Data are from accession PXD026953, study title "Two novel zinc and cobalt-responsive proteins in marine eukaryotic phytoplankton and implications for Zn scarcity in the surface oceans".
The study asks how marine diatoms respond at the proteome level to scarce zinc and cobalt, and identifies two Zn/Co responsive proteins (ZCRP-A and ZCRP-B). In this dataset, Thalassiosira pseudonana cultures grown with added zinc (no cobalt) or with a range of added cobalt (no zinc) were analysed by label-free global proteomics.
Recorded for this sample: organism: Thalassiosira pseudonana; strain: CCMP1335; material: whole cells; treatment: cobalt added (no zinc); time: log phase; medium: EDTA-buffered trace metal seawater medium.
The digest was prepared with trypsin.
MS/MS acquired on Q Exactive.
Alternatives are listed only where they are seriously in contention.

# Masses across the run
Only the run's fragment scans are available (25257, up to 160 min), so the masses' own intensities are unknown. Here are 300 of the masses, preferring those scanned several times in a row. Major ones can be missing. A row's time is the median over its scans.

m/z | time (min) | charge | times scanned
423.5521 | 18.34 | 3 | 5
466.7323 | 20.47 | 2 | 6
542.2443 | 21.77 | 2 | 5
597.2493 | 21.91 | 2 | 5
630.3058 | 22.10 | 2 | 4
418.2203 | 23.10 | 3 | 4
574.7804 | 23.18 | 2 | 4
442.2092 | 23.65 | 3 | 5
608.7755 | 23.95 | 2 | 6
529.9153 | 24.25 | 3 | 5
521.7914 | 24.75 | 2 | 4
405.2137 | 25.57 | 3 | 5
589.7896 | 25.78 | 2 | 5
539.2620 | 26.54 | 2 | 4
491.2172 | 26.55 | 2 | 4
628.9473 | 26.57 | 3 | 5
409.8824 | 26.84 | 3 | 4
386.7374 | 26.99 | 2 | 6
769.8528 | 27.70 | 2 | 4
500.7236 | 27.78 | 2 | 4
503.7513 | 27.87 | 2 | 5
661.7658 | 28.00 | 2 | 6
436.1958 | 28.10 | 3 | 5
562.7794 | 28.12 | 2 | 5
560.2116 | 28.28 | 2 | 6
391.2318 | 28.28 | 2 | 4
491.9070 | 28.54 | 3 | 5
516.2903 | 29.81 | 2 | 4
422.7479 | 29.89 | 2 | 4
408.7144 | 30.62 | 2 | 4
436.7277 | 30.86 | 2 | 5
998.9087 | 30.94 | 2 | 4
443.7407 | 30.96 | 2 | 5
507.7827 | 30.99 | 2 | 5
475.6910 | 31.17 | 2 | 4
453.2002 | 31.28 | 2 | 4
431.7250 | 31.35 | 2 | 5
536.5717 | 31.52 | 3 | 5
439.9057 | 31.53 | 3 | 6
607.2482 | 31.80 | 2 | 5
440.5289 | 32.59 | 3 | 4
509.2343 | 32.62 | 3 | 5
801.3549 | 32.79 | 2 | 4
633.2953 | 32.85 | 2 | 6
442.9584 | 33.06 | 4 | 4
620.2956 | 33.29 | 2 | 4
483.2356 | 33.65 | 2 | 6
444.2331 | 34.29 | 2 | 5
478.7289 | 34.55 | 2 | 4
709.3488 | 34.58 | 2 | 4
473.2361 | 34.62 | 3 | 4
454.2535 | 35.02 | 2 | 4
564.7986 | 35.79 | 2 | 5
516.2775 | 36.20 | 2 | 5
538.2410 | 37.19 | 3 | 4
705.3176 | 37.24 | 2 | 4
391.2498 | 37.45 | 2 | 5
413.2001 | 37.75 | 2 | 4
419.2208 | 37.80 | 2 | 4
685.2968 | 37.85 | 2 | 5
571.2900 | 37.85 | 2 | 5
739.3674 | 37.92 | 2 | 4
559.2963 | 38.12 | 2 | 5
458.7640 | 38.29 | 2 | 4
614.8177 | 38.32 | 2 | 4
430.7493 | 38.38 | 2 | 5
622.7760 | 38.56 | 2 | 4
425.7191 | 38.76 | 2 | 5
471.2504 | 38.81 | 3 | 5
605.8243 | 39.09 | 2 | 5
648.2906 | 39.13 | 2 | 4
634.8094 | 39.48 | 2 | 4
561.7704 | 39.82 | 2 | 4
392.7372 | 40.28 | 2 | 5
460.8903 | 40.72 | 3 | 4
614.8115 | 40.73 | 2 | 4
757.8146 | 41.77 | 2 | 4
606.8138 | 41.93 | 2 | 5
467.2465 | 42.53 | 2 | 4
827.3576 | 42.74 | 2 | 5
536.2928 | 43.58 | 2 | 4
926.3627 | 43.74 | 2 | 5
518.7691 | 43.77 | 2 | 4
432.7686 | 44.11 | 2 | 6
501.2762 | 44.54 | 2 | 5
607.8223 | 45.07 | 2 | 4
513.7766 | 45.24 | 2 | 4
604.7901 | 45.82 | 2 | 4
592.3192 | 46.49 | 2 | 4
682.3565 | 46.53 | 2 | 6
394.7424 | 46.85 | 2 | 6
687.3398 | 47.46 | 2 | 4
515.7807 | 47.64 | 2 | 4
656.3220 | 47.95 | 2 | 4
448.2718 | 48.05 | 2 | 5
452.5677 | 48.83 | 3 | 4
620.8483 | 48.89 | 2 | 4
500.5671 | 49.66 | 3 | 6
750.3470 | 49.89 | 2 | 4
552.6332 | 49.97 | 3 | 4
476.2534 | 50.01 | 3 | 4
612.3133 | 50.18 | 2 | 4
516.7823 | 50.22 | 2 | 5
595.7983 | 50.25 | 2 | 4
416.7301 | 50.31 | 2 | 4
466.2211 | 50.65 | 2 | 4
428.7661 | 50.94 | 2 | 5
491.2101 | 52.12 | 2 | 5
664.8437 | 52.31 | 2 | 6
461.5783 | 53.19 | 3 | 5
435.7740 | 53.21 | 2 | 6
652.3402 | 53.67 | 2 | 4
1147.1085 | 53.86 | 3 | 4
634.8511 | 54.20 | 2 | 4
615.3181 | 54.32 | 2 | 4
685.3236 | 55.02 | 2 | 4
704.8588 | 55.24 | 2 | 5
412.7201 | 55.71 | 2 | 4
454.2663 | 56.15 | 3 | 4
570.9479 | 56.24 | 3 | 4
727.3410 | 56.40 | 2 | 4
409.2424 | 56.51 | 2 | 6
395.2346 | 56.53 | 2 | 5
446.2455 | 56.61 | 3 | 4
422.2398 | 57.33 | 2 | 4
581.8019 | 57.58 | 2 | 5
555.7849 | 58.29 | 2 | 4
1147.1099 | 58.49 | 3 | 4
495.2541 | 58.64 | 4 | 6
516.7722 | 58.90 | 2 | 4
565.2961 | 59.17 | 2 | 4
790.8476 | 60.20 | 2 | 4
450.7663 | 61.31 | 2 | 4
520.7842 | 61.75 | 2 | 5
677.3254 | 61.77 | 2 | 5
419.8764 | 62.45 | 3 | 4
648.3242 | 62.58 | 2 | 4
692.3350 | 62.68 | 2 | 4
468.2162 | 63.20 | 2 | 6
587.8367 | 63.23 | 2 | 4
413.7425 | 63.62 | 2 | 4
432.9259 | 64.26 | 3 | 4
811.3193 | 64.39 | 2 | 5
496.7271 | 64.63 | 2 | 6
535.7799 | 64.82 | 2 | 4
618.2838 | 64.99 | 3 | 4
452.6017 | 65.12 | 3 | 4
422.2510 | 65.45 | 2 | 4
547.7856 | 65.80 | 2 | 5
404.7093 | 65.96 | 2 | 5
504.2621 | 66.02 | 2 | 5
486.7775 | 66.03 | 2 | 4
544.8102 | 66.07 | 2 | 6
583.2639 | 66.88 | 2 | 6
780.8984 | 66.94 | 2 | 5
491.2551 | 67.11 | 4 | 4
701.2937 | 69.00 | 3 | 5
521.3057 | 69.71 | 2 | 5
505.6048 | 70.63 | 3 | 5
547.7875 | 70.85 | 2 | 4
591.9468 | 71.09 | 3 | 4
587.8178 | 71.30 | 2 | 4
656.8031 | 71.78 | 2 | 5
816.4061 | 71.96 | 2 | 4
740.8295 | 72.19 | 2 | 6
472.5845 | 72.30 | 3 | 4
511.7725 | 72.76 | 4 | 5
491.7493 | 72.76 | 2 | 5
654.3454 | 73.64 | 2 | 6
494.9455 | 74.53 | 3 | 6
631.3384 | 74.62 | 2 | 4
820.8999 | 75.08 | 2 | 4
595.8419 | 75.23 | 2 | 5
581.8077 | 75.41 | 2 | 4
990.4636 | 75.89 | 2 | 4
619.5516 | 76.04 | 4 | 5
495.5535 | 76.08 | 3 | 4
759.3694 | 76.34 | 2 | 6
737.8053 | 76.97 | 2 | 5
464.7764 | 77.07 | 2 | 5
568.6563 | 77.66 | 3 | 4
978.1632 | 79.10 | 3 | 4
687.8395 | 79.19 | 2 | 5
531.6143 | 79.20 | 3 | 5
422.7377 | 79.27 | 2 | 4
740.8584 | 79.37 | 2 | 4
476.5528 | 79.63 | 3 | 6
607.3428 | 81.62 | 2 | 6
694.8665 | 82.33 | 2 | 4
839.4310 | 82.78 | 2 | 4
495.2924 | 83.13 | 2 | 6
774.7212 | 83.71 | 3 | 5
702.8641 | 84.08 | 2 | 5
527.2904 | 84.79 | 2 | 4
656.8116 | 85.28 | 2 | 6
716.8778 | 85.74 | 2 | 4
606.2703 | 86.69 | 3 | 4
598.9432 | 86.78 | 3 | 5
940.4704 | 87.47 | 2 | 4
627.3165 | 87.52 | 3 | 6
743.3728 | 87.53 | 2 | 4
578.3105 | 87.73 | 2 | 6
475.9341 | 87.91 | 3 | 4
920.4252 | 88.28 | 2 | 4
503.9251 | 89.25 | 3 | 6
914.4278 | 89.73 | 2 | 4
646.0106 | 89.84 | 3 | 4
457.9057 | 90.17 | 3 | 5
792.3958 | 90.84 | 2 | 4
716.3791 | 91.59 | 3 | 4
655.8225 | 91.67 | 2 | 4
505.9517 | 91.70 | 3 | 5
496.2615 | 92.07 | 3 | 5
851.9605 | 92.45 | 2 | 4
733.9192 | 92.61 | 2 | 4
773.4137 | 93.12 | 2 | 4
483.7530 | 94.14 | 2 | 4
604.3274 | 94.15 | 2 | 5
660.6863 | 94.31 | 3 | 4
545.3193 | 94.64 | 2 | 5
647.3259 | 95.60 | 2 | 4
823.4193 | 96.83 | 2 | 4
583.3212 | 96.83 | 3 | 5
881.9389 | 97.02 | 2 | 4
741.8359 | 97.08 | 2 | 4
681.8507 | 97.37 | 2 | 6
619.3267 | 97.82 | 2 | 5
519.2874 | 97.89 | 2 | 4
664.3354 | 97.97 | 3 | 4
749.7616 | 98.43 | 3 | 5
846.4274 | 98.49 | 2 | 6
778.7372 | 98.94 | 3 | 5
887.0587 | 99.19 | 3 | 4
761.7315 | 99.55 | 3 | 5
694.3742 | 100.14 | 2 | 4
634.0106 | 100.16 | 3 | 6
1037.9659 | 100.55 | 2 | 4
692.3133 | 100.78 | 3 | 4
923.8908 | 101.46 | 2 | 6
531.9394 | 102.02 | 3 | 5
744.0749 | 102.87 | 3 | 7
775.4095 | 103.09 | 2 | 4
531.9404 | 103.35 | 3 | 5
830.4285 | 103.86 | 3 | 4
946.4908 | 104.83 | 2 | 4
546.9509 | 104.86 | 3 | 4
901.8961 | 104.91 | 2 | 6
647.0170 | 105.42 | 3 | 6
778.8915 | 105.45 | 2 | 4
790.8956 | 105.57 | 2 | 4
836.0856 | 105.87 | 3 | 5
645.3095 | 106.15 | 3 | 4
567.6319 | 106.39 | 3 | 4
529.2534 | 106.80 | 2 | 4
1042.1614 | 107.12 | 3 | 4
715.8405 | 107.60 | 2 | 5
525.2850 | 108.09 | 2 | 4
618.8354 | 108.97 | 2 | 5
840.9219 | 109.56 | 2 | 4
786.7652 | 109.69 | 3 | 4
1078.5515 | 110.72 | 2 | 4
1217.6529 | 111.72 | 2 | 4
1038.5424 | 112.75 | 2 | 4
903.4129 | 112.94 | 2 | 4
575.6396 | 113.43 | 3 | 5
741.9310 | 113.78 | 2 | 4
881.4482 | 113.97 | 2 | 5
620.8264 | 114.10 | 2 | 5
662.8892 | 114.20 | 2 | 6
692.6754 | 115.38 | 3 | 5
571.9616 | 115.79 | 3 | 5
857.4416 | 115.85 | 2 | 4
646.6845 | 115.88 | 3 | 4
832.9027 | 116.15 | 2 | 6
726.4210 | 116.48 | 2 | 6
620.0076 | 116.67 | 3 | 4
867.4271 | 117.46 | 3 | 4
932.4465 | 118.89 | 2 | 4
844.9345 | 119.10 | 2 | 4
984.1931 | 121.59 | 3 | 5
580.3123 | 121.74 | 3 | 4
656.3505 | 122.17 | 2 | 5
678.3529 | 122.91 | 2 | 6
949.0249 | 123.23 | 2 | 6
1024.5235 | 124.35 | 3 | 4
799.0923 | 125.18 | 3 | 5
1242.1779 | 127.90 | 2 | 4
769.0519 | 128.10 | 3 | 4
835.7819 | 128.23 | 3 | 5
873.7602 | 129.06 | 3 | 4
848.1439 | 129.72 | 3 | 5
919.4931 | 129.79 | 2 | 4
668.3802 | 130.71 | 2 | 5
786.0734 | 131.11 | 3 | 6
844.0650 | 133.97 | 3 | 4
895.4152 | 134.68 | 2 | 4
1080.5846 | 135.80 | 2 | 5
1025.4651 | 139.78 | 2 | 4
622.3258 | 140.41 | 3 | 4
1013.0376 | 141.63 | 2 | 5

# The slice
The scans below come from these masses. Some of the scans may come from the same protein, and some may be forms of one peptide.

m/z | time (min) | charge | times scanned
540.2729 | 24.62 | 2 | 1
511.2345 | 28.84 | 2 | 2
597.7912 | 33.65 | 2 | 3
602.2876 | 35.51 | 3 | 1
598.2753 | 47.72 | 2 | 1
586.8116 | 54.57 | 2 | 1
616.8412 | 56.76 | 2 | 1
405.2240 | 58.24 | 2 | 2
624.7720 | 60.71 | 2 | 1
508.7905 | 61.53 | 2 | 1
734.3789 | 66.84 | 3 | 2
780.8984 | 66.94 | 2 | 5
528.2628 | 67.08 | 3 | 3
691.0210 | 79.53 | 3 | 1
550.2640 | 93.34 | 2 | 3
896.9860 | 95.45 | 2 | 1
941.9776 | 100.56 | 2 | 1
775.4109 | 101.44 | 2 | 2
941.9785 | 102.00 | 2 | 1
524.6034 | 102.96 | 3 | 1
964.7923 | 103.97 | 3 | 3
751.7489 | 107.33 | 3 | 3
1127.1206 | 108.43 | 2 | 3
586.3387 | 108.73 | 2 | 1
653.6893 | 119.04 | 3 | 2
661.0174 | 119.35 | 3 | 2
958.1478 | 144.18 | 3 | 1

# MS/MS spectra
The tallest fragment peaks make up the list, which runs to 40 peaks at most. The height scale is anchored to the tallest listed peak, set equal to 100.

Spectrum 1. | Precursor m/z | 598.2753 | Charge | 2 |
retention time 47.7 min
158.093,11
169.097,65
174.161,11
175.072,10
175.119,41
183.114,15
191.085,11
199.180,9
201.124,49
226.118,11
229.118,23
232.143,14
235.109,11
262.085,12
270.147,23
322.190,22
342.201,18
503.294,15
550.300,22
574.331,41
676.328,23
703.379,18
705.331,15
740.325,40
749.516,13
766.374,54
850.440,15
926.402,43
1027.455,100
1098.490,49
Fragment assignments:
m/z 175.119: y1 +R
m/z 322.190: y2 +F
m/z 550.300: y4 +EV
m/z 766.374: y6 +TD
m/z 926.402: y7 +C[Carbamidomethyl]
m/z 1027.455: y8 +T
m/z 1098.490: y9 +A
m/z 169.097: b2 +PA
m/z 270.147: b3 +T
m/z 158.093: y1-NH3
m/z 201.124: internal EV-CO
m/z 229.118: internal EV
m/z 262.085: internal TC[Carbamidomethyl]
Likeliest peptide: PATC[Carbamidomethyl]TDEVFR
Confidence in the match: 0.99
Source protein: Coatomer subunit beta (COP2, B8C072, Thalassiosira pseudonana)

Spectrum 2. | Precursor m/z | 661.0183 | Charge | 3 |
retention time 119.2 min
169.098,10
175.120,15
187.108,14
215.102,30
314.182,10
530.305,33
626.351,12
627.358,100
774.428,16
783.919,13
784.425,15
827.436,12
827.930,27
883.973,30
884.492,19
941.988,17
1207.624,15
Fragment assignments:
m/z 175.120: y1 +R
m/z 530.305: y5
m/z 627.358: y6 +P
m/z 314.182: y6^2
m/z 774.428: y7 +F
m/z 783.919: y15^2
m/z 827.436: y16^2 +S
m/z 883.973: y17^2 +I
m/z 215.102: b2 +VD
m/z 1207.624: b12
m/z 187.108: a2
m/z 784.425: y15^2+i
Likeliest peptide: VDISSLDLGTIAFPGANLR with a sodium ion in place of a proton (+21.982 Da); the site is not settled
Confidence in the match: 0.40
Source protein: Uncharacterized protein (THAPSDRAFT_8031, B8C875, Thalassiosira pseudonana), if the peptide is right

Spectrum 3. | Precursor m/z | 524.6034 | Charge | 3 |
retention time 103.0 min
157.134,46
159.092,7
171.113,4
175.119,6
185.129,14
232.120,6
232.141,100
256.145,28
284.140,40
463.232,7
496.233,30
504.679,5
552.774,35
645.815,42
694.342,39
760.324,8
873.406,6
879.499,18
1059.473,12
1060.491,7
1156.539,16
Fragment assignments:
m/z 175.119: y1 +R
m/z 232.141: y2 +G
m/z 496.233: y9^2
m/z 552.774: y10^2 +L
m/z 645.815: y11^2 +W
m/z 694.342: y12^2 +P
m/z 463.232: y12^3
m/z 185.129: b2 +AL
m/z 157.134: a2
m/z 256.145: internal PW-CO
m/z 284.140: internal PW
m/z 159.092: imm. W
Likeliest peptide: ALPWLPNPSNLDGR and a sodium ion in place of a proton (+21.982 Da), position not fixed by the fragments
Confidence in the match: 0.40
Source protein: Fucoxanthin chlorophyll a/c light-harvesting protein, lhcr type (Lhcr14, B8C0K4, Thalassiosira pseudonana), if the peptide is right

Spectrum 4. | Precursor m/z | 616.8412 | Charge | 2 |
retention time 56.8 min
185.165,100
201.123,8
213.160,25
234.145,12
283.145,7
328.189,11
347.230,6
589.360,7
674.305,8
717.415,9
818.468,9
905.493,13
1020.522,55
Fragment assignments:
m/z 234.145: y2 +SK
m/z 347.230: y3 +I
m/z 589.360: y5 +LE
m/z 717.415: y7 +GA
m/z 818.468: y8 +T
m/z 905.493: y9 +S
m/z 1020.522: y10 +D
m/z 213.160: b2 +IV
m/z 328.189: b3 +D
m/z 185.165: a2
m/z 201.123: internal IS
Likeliest peptide: IVDSTGALEISK
Confidence in the match: 0.99
Source protein: Dihydrolipoyl dehydrogenase (LPD, B8LBI2, Thalassiosira pseudonana)

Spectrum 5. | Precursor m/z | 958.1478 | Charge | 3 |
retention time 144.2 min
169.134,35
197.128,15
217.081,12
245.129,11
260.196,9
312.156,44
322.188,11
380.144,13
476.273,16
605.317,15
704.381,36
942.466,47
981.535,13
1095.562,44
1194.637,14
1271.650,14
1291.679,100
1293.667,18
Fragment assignments:
m/z 260.196: y2 +IK
m/z 476.273: y4 +SE
m/z 605.317: y5 +E
m/z 704.381: y6 +V
m/z 1095.562: y9 +DYL
m/z 1194.637: y10 +V
m/z 1291.679: y11 +P
m/z 942.466: b10
m/z 1271.650: b13 +ISE
m/z 169.134: internal PV-CO
m/z 197.128: internal PV
m/z 217.081: internal SE
m/z 245.129: internal FP
m/z 312.156: internal PVD
m/z 380.144: internal SEY
Likeliest peptide: IGANGFDPLGISEYFPVDYLVESEIK
Confidence in the match: 0.90
Source protein: Fucoxanthin chlorophyll a/c light-harvesting protein, lhcr type (Lhcr14, B8C0K4, Thalassiosira pseudonana)

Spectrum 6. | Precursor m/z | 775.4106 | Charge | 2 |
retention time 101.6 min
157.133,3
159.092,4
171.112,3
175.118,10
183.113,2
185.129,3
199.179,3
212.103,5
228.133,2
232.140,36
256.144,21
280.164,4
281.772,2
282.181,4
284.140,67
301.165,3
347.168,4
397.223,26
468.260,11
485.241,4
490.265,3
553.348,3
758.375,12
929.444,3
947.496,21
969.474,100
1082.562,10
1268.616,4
Fragment assignments:
m/z 175.118: y1 +R
m/z 232.140: y2 +G
m/z 347.168: y3 +D
m/z 758.375: y7
m/z 969.474: y9 +PN
m/z 485.241: y9^2
m/z 1082.562: y10 +L
m/z 185.129: b2 +AL
m/z 282.181: b3 +P
m/z 468.260: b4 +W
m/z 157.133: a2
m/z 212.103: internal PN
m/z 228.133: internal NL
m/z 256.144: internal PW-CO
m/z 284.140: internal PW
m/z 397.223: internal LPW
m/z 159.092: imm. W
Likeliest peptide: ALPWLPNPSNLDGR
Confidence in the match: 0.99
Source protein: Fucoxanthin chlorophyll a/c light-harvesting protein, lhcr type (Lhcr14, B8C0K4, Thalassiosira pseudonana)

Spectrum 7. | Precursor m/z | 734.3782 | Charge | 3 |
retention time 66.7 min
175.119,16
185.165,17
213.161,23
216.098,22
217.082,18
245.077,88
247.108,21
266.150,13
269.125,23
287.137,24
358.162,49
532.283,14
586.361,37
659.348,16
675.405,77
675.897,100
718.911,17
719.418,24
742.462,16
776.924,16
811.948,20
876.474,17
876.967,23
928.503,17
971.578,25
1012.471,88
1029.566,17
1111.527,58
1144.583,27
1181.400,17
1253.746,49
Fragment assignments:
m/z 175.119: y1 +R
m/z 266.150: y4^2 +QVE
m/z 659.348: y5 +Q
m/z 971.578: y8 +ALK
m/z 675.405: y12^2
m/z 718.911: y13^2 +S
m/z 811.948: y15^2 +AD
m/z 876.474: y16^2 +E
m/z 287.137: b3 +ASQ
m/z 269.125: b3-H2O
m/z 719.418: y13^2+i
Likeliest peptide: ASQYEADSPPALALKQQVER
Confidence in the match: 0.90
Source protein: Photosystem I reaction center subunit III (psaF, A0T0V0, Thalassiosira pseudonana)

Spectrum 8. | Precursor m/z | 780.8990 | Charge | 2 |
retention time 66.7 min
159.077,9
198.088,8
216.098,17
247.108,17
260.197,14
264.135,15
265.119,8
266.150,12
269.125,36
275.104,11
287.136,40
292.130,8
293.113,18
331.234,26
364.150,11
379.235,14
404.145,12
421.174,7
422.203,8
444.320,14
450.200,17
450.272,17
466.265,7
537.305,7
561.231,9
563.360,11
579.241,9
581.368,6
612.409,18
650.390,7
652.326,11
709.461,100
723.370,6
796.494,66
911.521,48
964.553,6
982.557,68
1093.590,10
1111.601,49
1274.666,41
Fragment assignments:
m/z 260.197: y2 +LK
m/z 331.234: y3 +A
m/z 444.320: y4 +L
m/z 612.409: y6 +PA
m/z 709.461: y7 +P
m/z 796.494: y8 +S
m/z 911.521: y9 +D
m/z 982.557: y10 +A
m/z 1111.601: y11 +E
m/z 1274.666: y12 +Y
m/z 159.077: b2 +AS
m/z 287.136: b3 +Q
m/z 450.200: b4 +Y
m/z 579.241: b5 +E
m/z 964.553: y10-H2O
m/z 1093.590: y11-H2O
m/z 269.125: b3-H2O
m/z 561.231: b5-H2O
m/z 422.203: a4
m/z 198.088: internal SQ-H2O
m/z 216.098: internal SQ
m/z 264.135: internal QY-CO
m/z 265.119: internal YE-CO
m/z 266.150: internal PPA
m/z 275.104: internal YE-H2O
m/z 292.130: internal QY
m/z 293.113: internal YE
m/z 364.150: internal YEA
m/z 379.235: internal PPAL
m/z 421.174: internal QYE
m/z 450.272: internal PPALA
m/z 563.360: internal PPALAL
Likeliest peptide: ASQYEADSPPALALK
Confidence in the match: 0.99
Source protein: Photosystem I reaction center subunit III (psaF, A0T0V0, Thalassiosira pseudonana)

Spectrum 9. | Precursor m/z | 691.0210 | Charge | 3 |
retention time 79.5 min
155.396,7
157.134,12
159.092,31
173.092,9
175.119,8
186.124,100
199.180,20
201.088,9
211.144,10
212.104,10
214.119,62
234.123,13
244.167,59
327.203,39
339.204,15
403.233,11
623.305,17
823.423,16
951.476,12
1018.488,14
Fragment assignments:
m/z 244.167: y2 +PK
m/z 623.305: y5 +YSE
m/z 823.423: y7 +TV
m/z 951.476: y8 +Q
m/z 214.119: b2 +NV
m/z 327.203: b3 +I
m/z 186.124: a2
m/z 173.092: internal AT
Likeliest peptide: NVILADGTYATQTVYSEPK via the M+1 peak
Confidence in the match: 0.90
Source protein: Coatomer subunit beta (COP2, B8C072, Thalassiosira pseudonana)

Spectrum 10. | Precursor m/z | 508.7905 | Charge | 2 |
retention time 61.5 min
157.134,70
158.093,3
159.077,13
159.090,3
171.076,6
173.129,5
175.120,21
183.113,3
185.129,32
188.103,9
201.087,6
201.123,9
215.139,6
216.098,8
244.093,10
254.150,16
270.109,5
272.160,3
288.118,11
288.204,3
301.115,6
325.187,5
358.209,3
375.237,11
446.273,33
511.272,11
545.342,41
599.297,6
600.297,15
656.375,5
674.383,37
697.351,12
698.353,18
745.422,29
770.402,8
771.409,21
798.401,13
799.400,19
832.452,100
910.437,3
Fragment assignments:
m/z 175.120: y1 +R
m/z 288.204: y2 +L
m/z 375.237: y3 +S
m/z 446.273: y4 +A
m/z 545.342: y5 +V
m/z 674.383: y6 +E
m/z 745.422: y7 +A
m/z 832.452: y8 +S
m/z 185.129: b2 +AL
m/z 272.160: b3 +S
m/z 158.093: y1-NH3
m/z 358.209: y3-NH3
m/z 656.375: y6-H2O
m/z 254.150: b3-H2O
m/z 325.187: b4-H2O
m/z 157.134: a2
m/z 159.077: internal SA
m/z 173.129: internal LS-CO
m/z 183.113: internal LS-H2O
m/z 201.087: internal AE
m/z 201.123: internal LS
m/z 270.109: internal SAE-H2O
m/z 288.118: internal SAE
Likeliest peptide: ALSAEVASLR
Confidence in the match: 0.99
Source protein: Uncharacterized protein (THAPSDRAFT_2705, B8BV44, Thalassiosira pseudonana)

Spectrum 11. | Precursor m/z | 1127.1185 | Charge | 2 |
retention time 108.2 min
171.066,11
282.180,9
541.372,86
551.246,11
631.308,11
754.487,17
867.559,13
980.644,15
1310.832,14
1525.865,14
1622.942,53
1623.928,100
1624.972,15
Fragment assignments:
m/z 541.372: y5
m/z 754.487: y7 +NV
m/z 867.559: y8 +I
m/z 980.644: y9 +I
m/z 1525.865: y14
m/z 1622.942: y15 +P
m/z 631.308: b7
m/z 282.180: internal PLA
Likeliest peptide: AVSTSANPSESEIIINVPLALK
Confidence in the match: 0.90
Source protein: Photosystem I reaction center subunit III (psaF, A0T0V0, Thalassiosira pseudonana)

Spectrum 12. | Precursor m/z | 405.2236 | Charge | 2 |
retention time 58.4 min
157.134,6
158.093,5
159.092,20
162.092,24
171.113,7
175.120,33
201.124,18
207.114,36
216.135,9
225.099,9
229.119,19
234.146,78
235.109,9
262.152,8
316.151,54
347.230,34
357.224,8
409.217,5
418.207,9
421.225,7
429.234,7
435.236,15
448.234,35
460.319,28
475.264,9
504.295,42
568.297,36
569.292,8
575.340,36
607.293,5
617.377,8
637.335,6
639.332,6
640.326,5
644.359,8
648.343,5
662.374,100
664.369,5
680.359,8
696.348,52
Fragment assignments:
m/z 234.146: y2 +SK
m/z 347.230: y3 +L
m/z 460.319: y4 +L
m/z 575.340: y5 +D
m/z 662.374: y6 +S
m/z 235.109: b2 +FS
m/z 216.135: y2-H2O
m/z 644.359: y6-H2O
m/z 207.114: a2
m/z 201.124: internal LS
m/z 229.119: internal DL
m/z 316.151: internal SDL
m/z 429.234: internal SDLL
Likeliest peptide: FSDLLSK
Confidence in the match: 0.85
Source protein: Transporter (THAPSDRAFT_31226, B8BQF2, Thalassiosira pseudonana)

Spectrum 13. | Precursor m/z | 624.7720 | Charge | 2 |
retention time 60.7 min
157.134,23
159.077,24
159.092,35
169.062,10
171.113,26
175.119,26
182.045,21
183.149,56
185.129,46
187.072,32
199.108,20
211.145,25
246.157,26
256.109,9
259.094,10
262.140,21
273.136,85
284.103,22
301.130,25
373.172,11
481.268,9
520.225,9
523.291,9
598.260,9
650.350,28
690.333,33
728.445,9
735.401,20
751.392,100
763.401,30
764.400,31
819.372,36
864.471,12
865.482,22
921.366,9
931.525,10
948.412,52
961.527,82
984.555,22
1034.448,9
Fragment assignments:
m/z 262.140: y2 +DK
m/z 520.225: y4 +EE
m/z 690.333: y6 +GL
m/z 819.372: y7 +E
m/z 948.412: y8 +E
m/z 301.130: b2 +NW
m/z 373.172: y3-H2O
m/z 284.103: b2-NH3
m/z 273.136: a2
m/z 159.092: imm. W
Likeliest peptide: NWEEGLEEDK
Confidence in the match: 0.90
Source protein: Proteasome subunit alpha type (PSA7, B8BR42, Thalassiosira pseudonana)

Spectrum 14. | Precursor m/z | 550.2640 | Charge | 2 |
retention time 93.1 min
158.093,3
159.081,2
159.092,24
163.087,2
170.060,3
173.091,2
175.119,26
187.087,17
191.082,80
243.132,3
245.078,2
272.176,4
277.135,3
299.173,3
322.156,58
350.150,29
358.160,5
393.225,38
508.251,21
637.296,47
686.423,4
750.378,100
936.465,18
Fragment assignments:
m/z 175.119: y1 +R
m/z 393.225: y3 +FA
m/z 508.251: y4 +D
m/z 637.296: y5 +E
m/z 750.378: y6 +I
m/z 936.465: y7 +W
m/z 350.150: b2 +YW
m/z 158.093: y1-NH3
m/z 322.156: a2
m/z 243.132: internal IE
m/z 245.078: internal ED
m/z 358.160: internal IED
m/z 159.092: imm. W
Likeliest peptide: YWIEDFAR
Confidence in the match: 0.99
Source protein: V-type proton ATPase subunit (VAT3, B8CC80, Thalassiosira pseudonana)

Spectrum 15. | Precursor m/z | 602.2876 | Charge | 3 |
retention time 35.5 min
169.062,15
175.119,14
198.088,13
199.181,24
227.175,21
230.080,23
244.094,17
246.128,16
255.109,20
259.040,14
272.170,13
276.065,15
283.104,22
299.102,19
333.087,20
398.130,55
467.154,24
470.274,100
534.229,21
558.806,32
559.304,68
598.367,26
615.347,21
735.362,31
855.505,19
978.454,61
Fragment assignments:
m/z 175.119: y1 +R
m/z 272.170: y2 +P
m/z 470.274: y4 +PT
m/z 598.367: y5 +K
m/z 855.505: y8 +SGI
m/z 558.806: y11^2 +SSS
m/z 615.347: y12^2 +I
m/z 244.094: b3 +EGG
m/z 169.062: b2-H2O
m/z 283.104: b4-H2O
m/z 398.130: b5-H2O
m/z 230.080: internal GGD
m/z 276.065: internal DC[Carbamidomethyl]
m/z 333.087: internal GDC[Carbamidomethyl]
Likeliest peptide: EGGGDC[Carbamidomethyl]ISSSSGIKPTPR
Confidence in the match: 0.90
Source protein: NUP160 middle TPR domain-containing protein (THAPSDRAFT_24655, B8CBD2, Thalassiosira pseudonana)

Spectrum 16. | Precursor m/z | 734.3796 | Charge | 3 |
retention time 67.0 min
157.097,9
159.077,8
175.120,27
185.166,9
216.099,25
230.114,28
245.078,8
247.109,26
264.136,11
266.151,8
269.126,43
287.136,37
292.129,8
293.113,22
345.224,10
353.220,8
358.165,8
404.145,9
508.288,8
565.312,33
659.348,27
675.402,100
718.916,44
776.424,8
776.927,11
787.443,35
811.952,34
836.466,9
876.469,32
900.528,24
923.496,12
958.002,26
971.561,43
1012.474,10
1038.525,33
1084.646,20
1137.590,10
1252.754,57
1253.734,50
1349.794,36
Same precursor as scan 7 and at about the same time. The peaks in common include that scan's y1, y4^2, y5, y8, y12^2, y13^2, y15^2 and y16^2.
Fragment assignments:
m/z 175.120: y1 +R
m/z 266.151: y4^2 +QVE
m/z 659.348: y5 +Q
m/z 787.443: y6 +K
m/z 900.528: y7 +L
m/z 971.561: y8 +A
m/z 1084.646: y9 +L
m/z 1252.754: y11 +PA
m/z 1349.794: y12 +P
m/z 675.402: y12^2
m/z 718.916: y13^2 +S
m/z 776.424: y14^2 +D
m/z 811.952: y15^2 +A
m/z 876.469: y16^2 +E
m/z 958.002: y17^2 +Y
m/z 159.077: b2 +AS
m/z 287.136: b3 +Q
m/z 269.126: b3-H2O
m/z 216.099: internal SQ
m/z 264.136: internal QY-CO
m/z 292.129: internal QY
m/z 293.113: internal YE
m/z 353.220: internal PALA
m/z 776.927: y14^2+i
Likeliest peptide: ASQYEADSPPALALKQQVER
Confidence in the match: 0.99
Source protein: Photosystem I reaction center subunit III (psaF, A0T0V0, Thalassiosira pseudonana)

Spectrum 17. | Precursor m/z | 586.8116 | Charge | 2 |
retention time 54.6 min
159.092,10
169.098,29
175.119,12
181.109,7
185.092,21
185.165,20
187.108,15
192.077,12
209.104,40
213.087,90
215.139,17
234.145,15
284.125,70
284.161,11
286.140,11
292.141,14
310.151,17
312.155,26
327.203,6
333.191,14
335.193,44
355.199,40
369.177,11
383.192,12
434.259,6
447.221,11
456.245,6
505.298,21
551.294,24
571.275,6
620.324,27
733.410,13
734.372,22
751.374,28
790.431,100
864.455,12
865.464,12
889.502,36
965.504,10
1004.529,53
Fragment assignments:
m/z 234.145: y2 +SK
m/z 335.193: y3 +T
m/z 434.259: y4 +V
m/z 505.298: y5 +A
m/z 620.324: y6 +D
m/z 733.410: y7 +I
m/z 790.431: y8 +G
m/z 889.502: y9 +V
m/z 1004.529: y10 +D
m/z 551.294: y11^2 +P
m/z 169.098: b2 +AP
m/z 284.125: b3 +D
m/z 383.192: b4 +V
m/z 355.199: a4
m/z 185.092: internal PD-CO
m/z 213.087: internal PD
m/z 286.140: internal GID
m/z 312.155: internal PDV
m/z 369.177: internal PDVG
Likeliest peptide: APDVGIDAVTSK
Confidence in the match: 0.99
Source protein: Coatomer subunit beta (COP2, B8C072, Thalassiosira pseudonana)

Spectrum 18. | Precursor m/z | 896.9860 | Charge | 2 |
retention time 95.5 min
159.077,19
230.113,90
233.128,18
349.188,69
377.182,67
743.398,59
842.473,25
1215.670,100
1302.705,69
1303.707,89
Fragment assignments:
m/z 743.398: y7
m/z 842.473: y8 +V
m/z 1215.670: y11 +PYL
m/z 1302.705: y12 +S
m/z 159.077: b2 +TG
m/z 230.113: b3 +A
m/z 377.182: b4 +F
m/z 349.188: a4
m/z 1303.707: y12+i
Likeliest peptide: TGAFISPYLVGTNNPIK via the M+1 peak
Confidence in the match: 0.90
Source protein: Transporter (THAPSDRAFT_31226, B8BQF2, Thalassiosira pseudonana)

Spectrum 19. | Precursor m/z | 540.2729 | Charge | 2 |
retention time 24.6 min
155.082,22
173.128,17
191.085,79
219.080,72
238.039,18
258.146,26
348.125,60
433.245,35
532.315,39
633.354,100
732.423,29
Fragment assignments:
m/z 433.245: y4
m/z 532.315: y5 +V
m/z 633.354: y6 +T
m/z 732.423: y7 +V
m/z 219.080: b2 +M[Oxidation]A
m/z 348.125: b3 +E
m/z 258.146: y2-NH3
m/z 155.082: b2-CH4SO
m/z 191.085: a2
Likeliest peptide: M[Oxidation]AEVTVSAQK
Confidence in the match: 0.99
Source protein: Coatomer subunit beta (COP2, B8C072, Thalassiosira pseudonana)

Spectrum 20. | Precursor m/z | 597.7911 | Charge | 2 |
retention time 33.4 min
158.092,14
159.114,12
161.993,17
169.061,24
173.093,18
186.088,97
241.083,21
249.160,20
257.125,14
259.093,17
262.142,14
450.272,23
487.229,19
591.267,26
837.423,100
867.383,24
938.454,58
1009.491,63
Fragment assignments:
m/z 450.272: y4
m/z 837.423: y8
m/z 938.454: y9 +T
m/z 1009.491: y10 +A
m/z 186.088: b2 +AN
m/z 257.125: b3 +A
m/z 169.061: b2-NH3
m/z 158.092: a2
m/z 173.093: internal AT
Likeliest peptide: ANATGNSEGFVK
Confidence in the match: 0.90
Source protein: Dihydrolipoyl dehydrogenase (LPD, B8LBI2, Thalassiosira pseudonana)

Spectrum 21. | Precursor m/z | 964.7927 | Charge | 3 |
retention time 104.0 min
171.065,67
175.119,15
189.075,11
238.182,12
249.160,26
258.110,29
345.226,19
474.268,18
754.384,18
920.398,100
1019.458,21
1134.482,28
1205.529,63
Fragment assignments:
m/z 175.119: y1 +R
m/z 345.226: y3 +LG
m/z 474.268: y4 +E
m/z 920.398: y8
m/z 1019.458: y9 +V
m/z 1134.482: y10 +D
m/z 1205.529: y11 +A
m/z 754.384: b7
m/z 249.160: a2
Likeliest peptide: LYPSVGHLYPAGTSMLADVSDEDELGR
Confidence in the match: 0.90
Source protein: V-type proton ATPase subunit (VAT3, B8CC80, Thalassiosira pseudonana)

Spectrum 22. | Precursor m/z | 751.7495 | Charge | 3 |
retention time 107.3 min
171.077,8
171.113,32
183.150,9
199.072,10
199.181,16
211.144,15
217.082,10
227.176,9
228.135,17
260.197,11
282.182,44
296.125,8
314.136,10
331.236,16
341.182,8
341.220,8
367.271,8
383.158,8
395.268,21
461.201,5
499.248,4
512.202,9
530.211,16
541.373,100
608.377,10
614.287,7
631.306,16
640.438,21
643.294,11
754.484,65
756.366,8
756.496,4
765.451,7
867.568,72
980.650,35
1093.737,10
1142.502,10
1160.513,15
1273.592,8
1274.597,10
Same neutral mass as scan 11, in a different charge state. The peaks in common include that scan's b7, y5, y7, y8 and y9.
Fragment assignments:
m/z 260.197: y2 +LK
m/z 331.236: y3 +A
m/z 541.373: y5 +PL
m/z 640.438: y6 +V
m/z 754.484: y7 +N
m/z 867.568: y8 +I
m/z 980.650: y9 +I
m/z 1093.737: y10 +I
m/z 171.113: b2 +AV
m/z 631.306: b7
m/z 1160.513: b12
m/z 1273.592: b13 +I
m/z 341.182: b4-H2O
m/z 499.248: b6-H2O
m/z 1142.502: b12-H2O
m/z 183.150: internal PL-CO
m/z 199.072: internal SE-H2O
m/z 199.181: internal II-CO
m/z 211.144: internal PL
m/z 217.082: internal SE
m/z 227.176: internal II
m/z 228.135: internal IN
m/z 282.182: internal PLA
m/z 296.125: internal PSE-H2O
m/z 314.136: internal PSE
m/z 341.220: internal IIN
m/z 395.268: internal PLAL
m/z 530.211: internal PSESE
m/z 643.294: internal PSESEI
m/z 1274.597: b13+i
Likeliest peptide: AVSTSANPSESEIIINVPLALK
Confidence in the match: 0.90
Source protein: Photosystem I reaction center subunit III (psaF, A0T0V0, Thalassiosira pseudonana)

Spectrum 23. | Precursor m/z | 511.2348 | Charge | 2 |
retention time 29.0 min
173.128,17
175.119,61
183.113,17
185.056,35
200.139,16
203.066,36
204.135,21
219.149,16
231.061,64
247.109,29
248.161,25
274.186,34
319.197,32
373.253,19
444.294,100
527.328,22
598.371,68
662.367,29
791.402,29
Fragment assignments:
m/z 175.119: y1 +R
m/z 274.186: y2 +V
m/z 373.253: y3 +V
m/z 444.294: y4 +A
m/z 662.367: y6 +AM[Oxidation]
m/z 791.402: y7 +E
m/z 231.061: b2 +DD
m/z 527.328: y5-CH4SO
m/z 203.066: a2
Likeliest peptide: DDEAM[Oxidation]AVVR
Confidence in the match: 0.99
Source protein: Transporter (THAPSDRAFT_31226, B8BQF2, Thalassiosira pseudonana)

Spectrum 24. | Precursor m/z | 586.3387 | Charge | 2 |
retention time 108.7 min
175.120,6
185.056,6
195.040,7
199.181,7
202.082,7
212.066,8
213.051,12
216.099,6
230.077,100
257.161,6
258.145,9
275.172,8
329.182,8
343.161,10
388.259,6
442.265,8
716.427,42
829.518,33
Fragment assignments:
m/z 275.172: y2 +QK
m/z 388.259: y3 +L
m/z 716.427: y6 +SQL
m/z 829.518: y7 +L
m/z 230.077: b2 +DN
m/z 343.161: b3 +I
m/z 257.161: y2-H2O
m/z 258.145: y2-NH3
m/z 212.066: b2-H2O
m/z 213.051: b2-NH3
m/z 202.082: a2
m/z 216.099: internal SQ
m/z 329.182: internal LSQ
m/z 442.265: internal ILSQ
Likeliest peptide: DNILSQLLQK
Confidence in the match: 0.99
Source protein: Uncharacterized protein (THAPSDRAFT_7973, B8C819, Thalassiosira pseudonana)

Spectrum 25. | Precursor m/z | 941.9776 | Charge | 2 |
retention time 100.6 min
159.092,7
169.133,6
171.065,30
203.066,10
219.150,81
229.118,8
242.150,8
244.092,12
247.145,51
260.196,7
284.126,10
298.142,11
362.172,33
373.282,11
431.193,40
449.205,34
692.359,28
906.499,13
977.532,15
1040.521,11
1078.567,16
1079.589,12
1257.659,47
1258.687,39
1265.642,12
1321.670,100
Fragment assignments:
m/z 260.196: y2 +LK
m/z 373.282: y3 +L
m/z 692.359: y6 +M[Oxidation]GD
m/z 906.499: y8 +TI
m/z 977.532: y9 +A
m/z 1078.567: y10 +T
m/z 1321.670: y13 +GGE
m/z 247.145: b2 +FV
m/z 362.172: b3 +D
m/z 449.205: b4 +S
m/z 431.193: b4-H2O
m/z 219.150: a2
m/z 203.066: internal DS
m/z 229.118: internal DL
m/z 244.092: internal GGE
Likeliest peptide: FVDSLGGETATIM[Oxidation]GDLLK
Confidence in the match: 0.99
Source protein: V-type proton ATPase subunit (VAT3, B8CC80, Thalassiosira pseudonana)

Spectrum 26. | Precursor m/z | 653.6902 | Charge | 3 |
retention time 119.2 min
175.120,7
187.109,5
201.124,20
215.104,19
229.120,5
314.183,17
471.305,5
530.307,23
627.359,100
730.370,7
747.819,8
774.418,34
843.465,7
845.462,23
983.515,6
Fragment assignments:
m/z 175.120: y1 +R
m/z 530.307: y5
m/z 627.359: y6 +P
m/z 314.183: y6^2
m/z 845.462: y8 +AF
m/z 215.104: b2 +VD
m/z 730.370: b7
m/z 983.515: b10-H2O
m/z 187.109: a2
m/z 201.124: internal IS
m/z 229.120: internal DI
Likeliest peptide: VDISSLDLGTIAFPGANLR
Confidence in the match: 0.90
Source protein: Uncharacterized protein (THAPSDRAFT_8031, B8C875, Thalassiosira pseudonana)

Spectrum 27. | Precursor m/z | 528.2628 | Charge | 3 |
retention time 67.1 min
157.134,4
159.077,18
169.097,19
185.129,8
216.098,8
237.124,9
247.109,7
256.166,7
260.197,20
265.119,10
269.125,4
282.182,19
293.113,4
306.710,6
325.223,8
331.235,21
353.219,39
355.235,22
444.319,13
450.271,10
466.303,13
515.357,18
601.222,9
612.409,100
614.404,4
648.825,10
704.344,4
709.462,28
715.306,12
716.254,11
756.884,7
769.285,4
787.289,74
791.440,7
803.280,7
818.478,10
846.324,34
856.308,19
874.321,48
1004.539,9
Compared with scan 8, the neutral mass is about 21.98 Da heavier. Shared peaks include that scan's b2, y2, y3, y4, y6 and y7. Moved by the same mass: that scan's y10 to 1004.539.
Fragment assignments:
m/z 260.197: y2 +LK
m/z 331.235: y3 +A
m/z 444.319: y4 +L
m/z 515.357: y5 +A
m/z 612.409: y6 +P
m/z 306.710: y6^2
m/z 709.462: y7 +P
m/z 355.235: y7^2
m/z 1004.539: y10 +AD[Cation:Na]S
m/z 648.825: y12^2 +YE
m/z 159.077: b2 +AS
m/z 787.289: b7
m/z 874.321: b8 +S
m/z 704.344: y13-NH3^2
m/z 269.125: b3-H2O
m/z 769.285: b7-H2O
m/z 856.308: b8-H2O
m/z 846.324: a8
m/z 157.134: internal AL-CO
m/z 169.097: internal PA
m/z 185.129: internal AL
m/z 216.098: internal SQ
m/z 256.166: internal ALA
m/z 265.119: internal YE-CO
m/z 282.182: internal PAL
m/z 293.113: internal YE
m/z 353.219: internal PALA
m/z 450.271: internal PPALA
m/z 466.303: internal PALAL
Likeliest peptide: ASQYEADSPPALALK and a sodium ion in place of a proton (+21.982 Da), position not fixed by the fragments
Confidence in the match: 0.90
Source protein: Photosystem I reaction center subunit III (psaF, A0T0V0, Thalassiosira pseudonana)

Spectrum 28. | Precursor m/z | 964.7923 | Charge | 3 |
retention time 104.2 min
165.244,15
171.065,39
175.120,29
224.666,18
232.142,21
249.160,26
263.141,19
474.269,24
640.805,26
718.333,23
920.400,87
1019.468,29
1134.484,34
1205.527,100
Same precursor as scan 21 and at about the same time. Recurring here: that scan's y1, y4, y8, y9, y10 and y11.
Fragment assignments:
m/z 175.120: y1 +R
m/z 232.142: y2 +G
m/z 474.269: y4 +EL
m/z 718.333: y6 +ED
m/z 920.400: y8 +SD
m/z 1019.468: y9 +V
m/z 1134.484: y10 +D
m/z 1205.527: y11 +A
m/z 249.160: a2
Likeliest peptide: LYPSVGHLYPAGTSMLADVSDEDELGR
Confidence in the match: 0.90
Source protein: V-type proton ATPase subunit (VAT3, B8CC80, Thalassiosira pseudonana)

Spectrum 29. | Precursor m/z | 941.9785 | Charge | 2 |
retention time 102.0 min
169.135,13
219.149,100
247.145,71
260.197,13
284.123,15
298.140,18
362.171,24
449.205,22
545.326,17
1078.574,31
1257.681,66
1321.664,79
The same precursor as scan 25. Shared peaks include scan 25's b2, b3, b4, y2, y10 and y13.
Fragment assignments:
m/z 260.197: y2 +LK
m/z 545.326: y5 +GDL
m/z 1078.574: y10
m/z 1321.664: y13 +GGE
m/z 247.145: b2 +FV
m/z 362.171: b3 +D
m/z 449.205: b4 +S
m/z 219.149: a2
Likeliest peptide: FVDSLGGETATIM[Oxidation]GDLLK
Confidence in the match: 0.90
Source protein: V-type proton ATPase subunit (VAT3, B8CC80, Thalassiosira pseudonana)

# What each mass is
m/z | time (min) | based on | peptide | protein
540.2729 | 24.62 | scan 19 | M[Oxidation]AEVTVSAQK | COP2
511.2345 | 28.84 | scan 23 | DDEAM[Oxidation]AVVR | Transporter (B8BQF2)
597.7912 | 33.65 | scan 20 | ANATGNSEGFVK | LPD
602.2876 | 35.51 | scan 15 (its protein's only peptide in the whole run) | EGGGDC[Carbamidomethyl]ISSSSGIKPTPR | NUP160 middle TPR domain-containing protein (B8CBD2) (rests on one peptide)
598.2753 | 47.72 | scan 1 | PATC[Carbamidomethyl]TDEVFR | COP2
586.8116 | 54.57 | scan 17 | APDVGIDAVTSK | COP2
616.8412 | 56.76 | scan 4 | IVDSTGALEISK | LPD
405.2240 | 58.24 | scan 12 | FSDLLSK | Transporter (B8BQF2)
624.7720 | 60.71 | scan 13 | NWEEGLEEDK | PSA7
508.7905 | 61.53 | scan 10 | ALSAEVASLR | Uncharacterized protein (B8BV44)
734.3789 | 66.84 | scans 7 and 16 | ASQYEADSPPALALKQQVER | psaF
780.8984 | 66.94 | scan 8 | ASQYEADSPPALALK | psaF
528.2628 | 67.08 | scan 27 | ASQYEADSPPALALK, carrying a sodium ion in place of a proton (+21.982 Da) at an undetermined site | psaF
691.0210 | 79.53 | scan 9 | NVILADGTYATQTVYSEPK via the M+1 peak | COP2
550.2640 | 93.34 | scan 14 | YWIEDFAR | VAT3
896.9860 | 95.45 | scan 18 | TGAFISPYLVGTNNPIK via the M+1 peak | Transporter (B8BQF2)
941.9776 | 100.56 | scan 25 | FVDSLGGETATIM[Oxidation]GDLLK | VAT3
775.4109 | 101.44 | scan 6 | ALPWLPNPSNLDGR | Lhcr14
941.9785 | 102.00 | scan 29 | FVDSLGGETATIM[Oxidation]GDLLK | VAT3
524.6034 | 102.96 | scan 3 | ALPWLPNPSNLDGR with a sodium ion in place of a proton (+21.982 Da); the site is not settled (only a guess) | Lhcr14, if the peptide is right
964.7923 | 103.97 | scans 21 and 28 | LYPSVGHLYPAGTSMLADVSDEDELGR | VAT3
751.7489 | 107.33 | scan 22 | AVSTSANPSESEIIINVPLALK | psaF
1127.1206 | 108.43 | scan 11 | AVSTSANPSESEIIINVPLALK | psaF
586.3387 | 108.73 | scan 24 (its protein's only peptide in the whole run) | DNILSQLLQK | Uncharacterized protein (B8C819) (rests on one peptide)
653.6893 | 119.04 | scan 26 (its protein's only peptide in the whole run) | VDISSLDLGTIAFPGANLR | Uncharacterized protein (B8C875) (rests on one peptide)
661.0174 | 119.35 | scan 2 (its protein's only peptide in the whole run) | VDISSLDLGTIAFPGANLR, carrying a sodium ion in place of a proton (+21.982 Da) at an undetermined site (only a guess) | Uncharacterized protein (B8C875), if the peptide is right (rests on one peptide)
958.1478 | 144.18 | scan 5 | IGANGFDPLGISEYFPVDYLVESEIK | Lhcr14

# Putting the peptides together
- Scans 1, 9, 17 and 19: 4 peptides of Coatomer subunit beta (COP2, B8C072, Thalassiosira pseudonana). These scans cover residues 460-478, 515-526, 542-551 and 728-737 of its 846 residues.
- Scans 4 and 20: 2 peptides of Dihydrolipoyl dehydrogenase (LPD, B8LBI2, Thalassiosira pseudonana). These scans cover residues 162-173 and 391-402 of its 470 residues.
- Scans 5 and 6: 2 peptides of Fucoxanthin chlorophyll a/c light-harvesting protein, lhcr type (Lhcr14, B8C0K4, Thalassiosira pseudonana). These scans cover residues 37-76 of its 203 residues. Scan 3 may belong here too.
- Scans 7, 8, 11, 16, 22 and 27: 3 peptides of Photosystem I reaction center subunit III (psaF, A0T0V0, Thalassiosira pseudonana). These scans cover residues 53-72 and 131-152 of its 185 residues.
- Scans 12, 18 and 23: 3 peptides of Transporter (THAPSDRAFT_31226, B8BQF2, Thalassiosira pseudonana). These scans cover residues 191-199, 229-235 and 384-400 of its 426 residues.
- Scans 14, 21, 25, 28 and 29: 3 peptides of V-type proton ATPase subunit (VAT3, B8CC80, Thalassiosira pseudonana). These scans cover residues 201-226 and 258-284 of its 383 residues.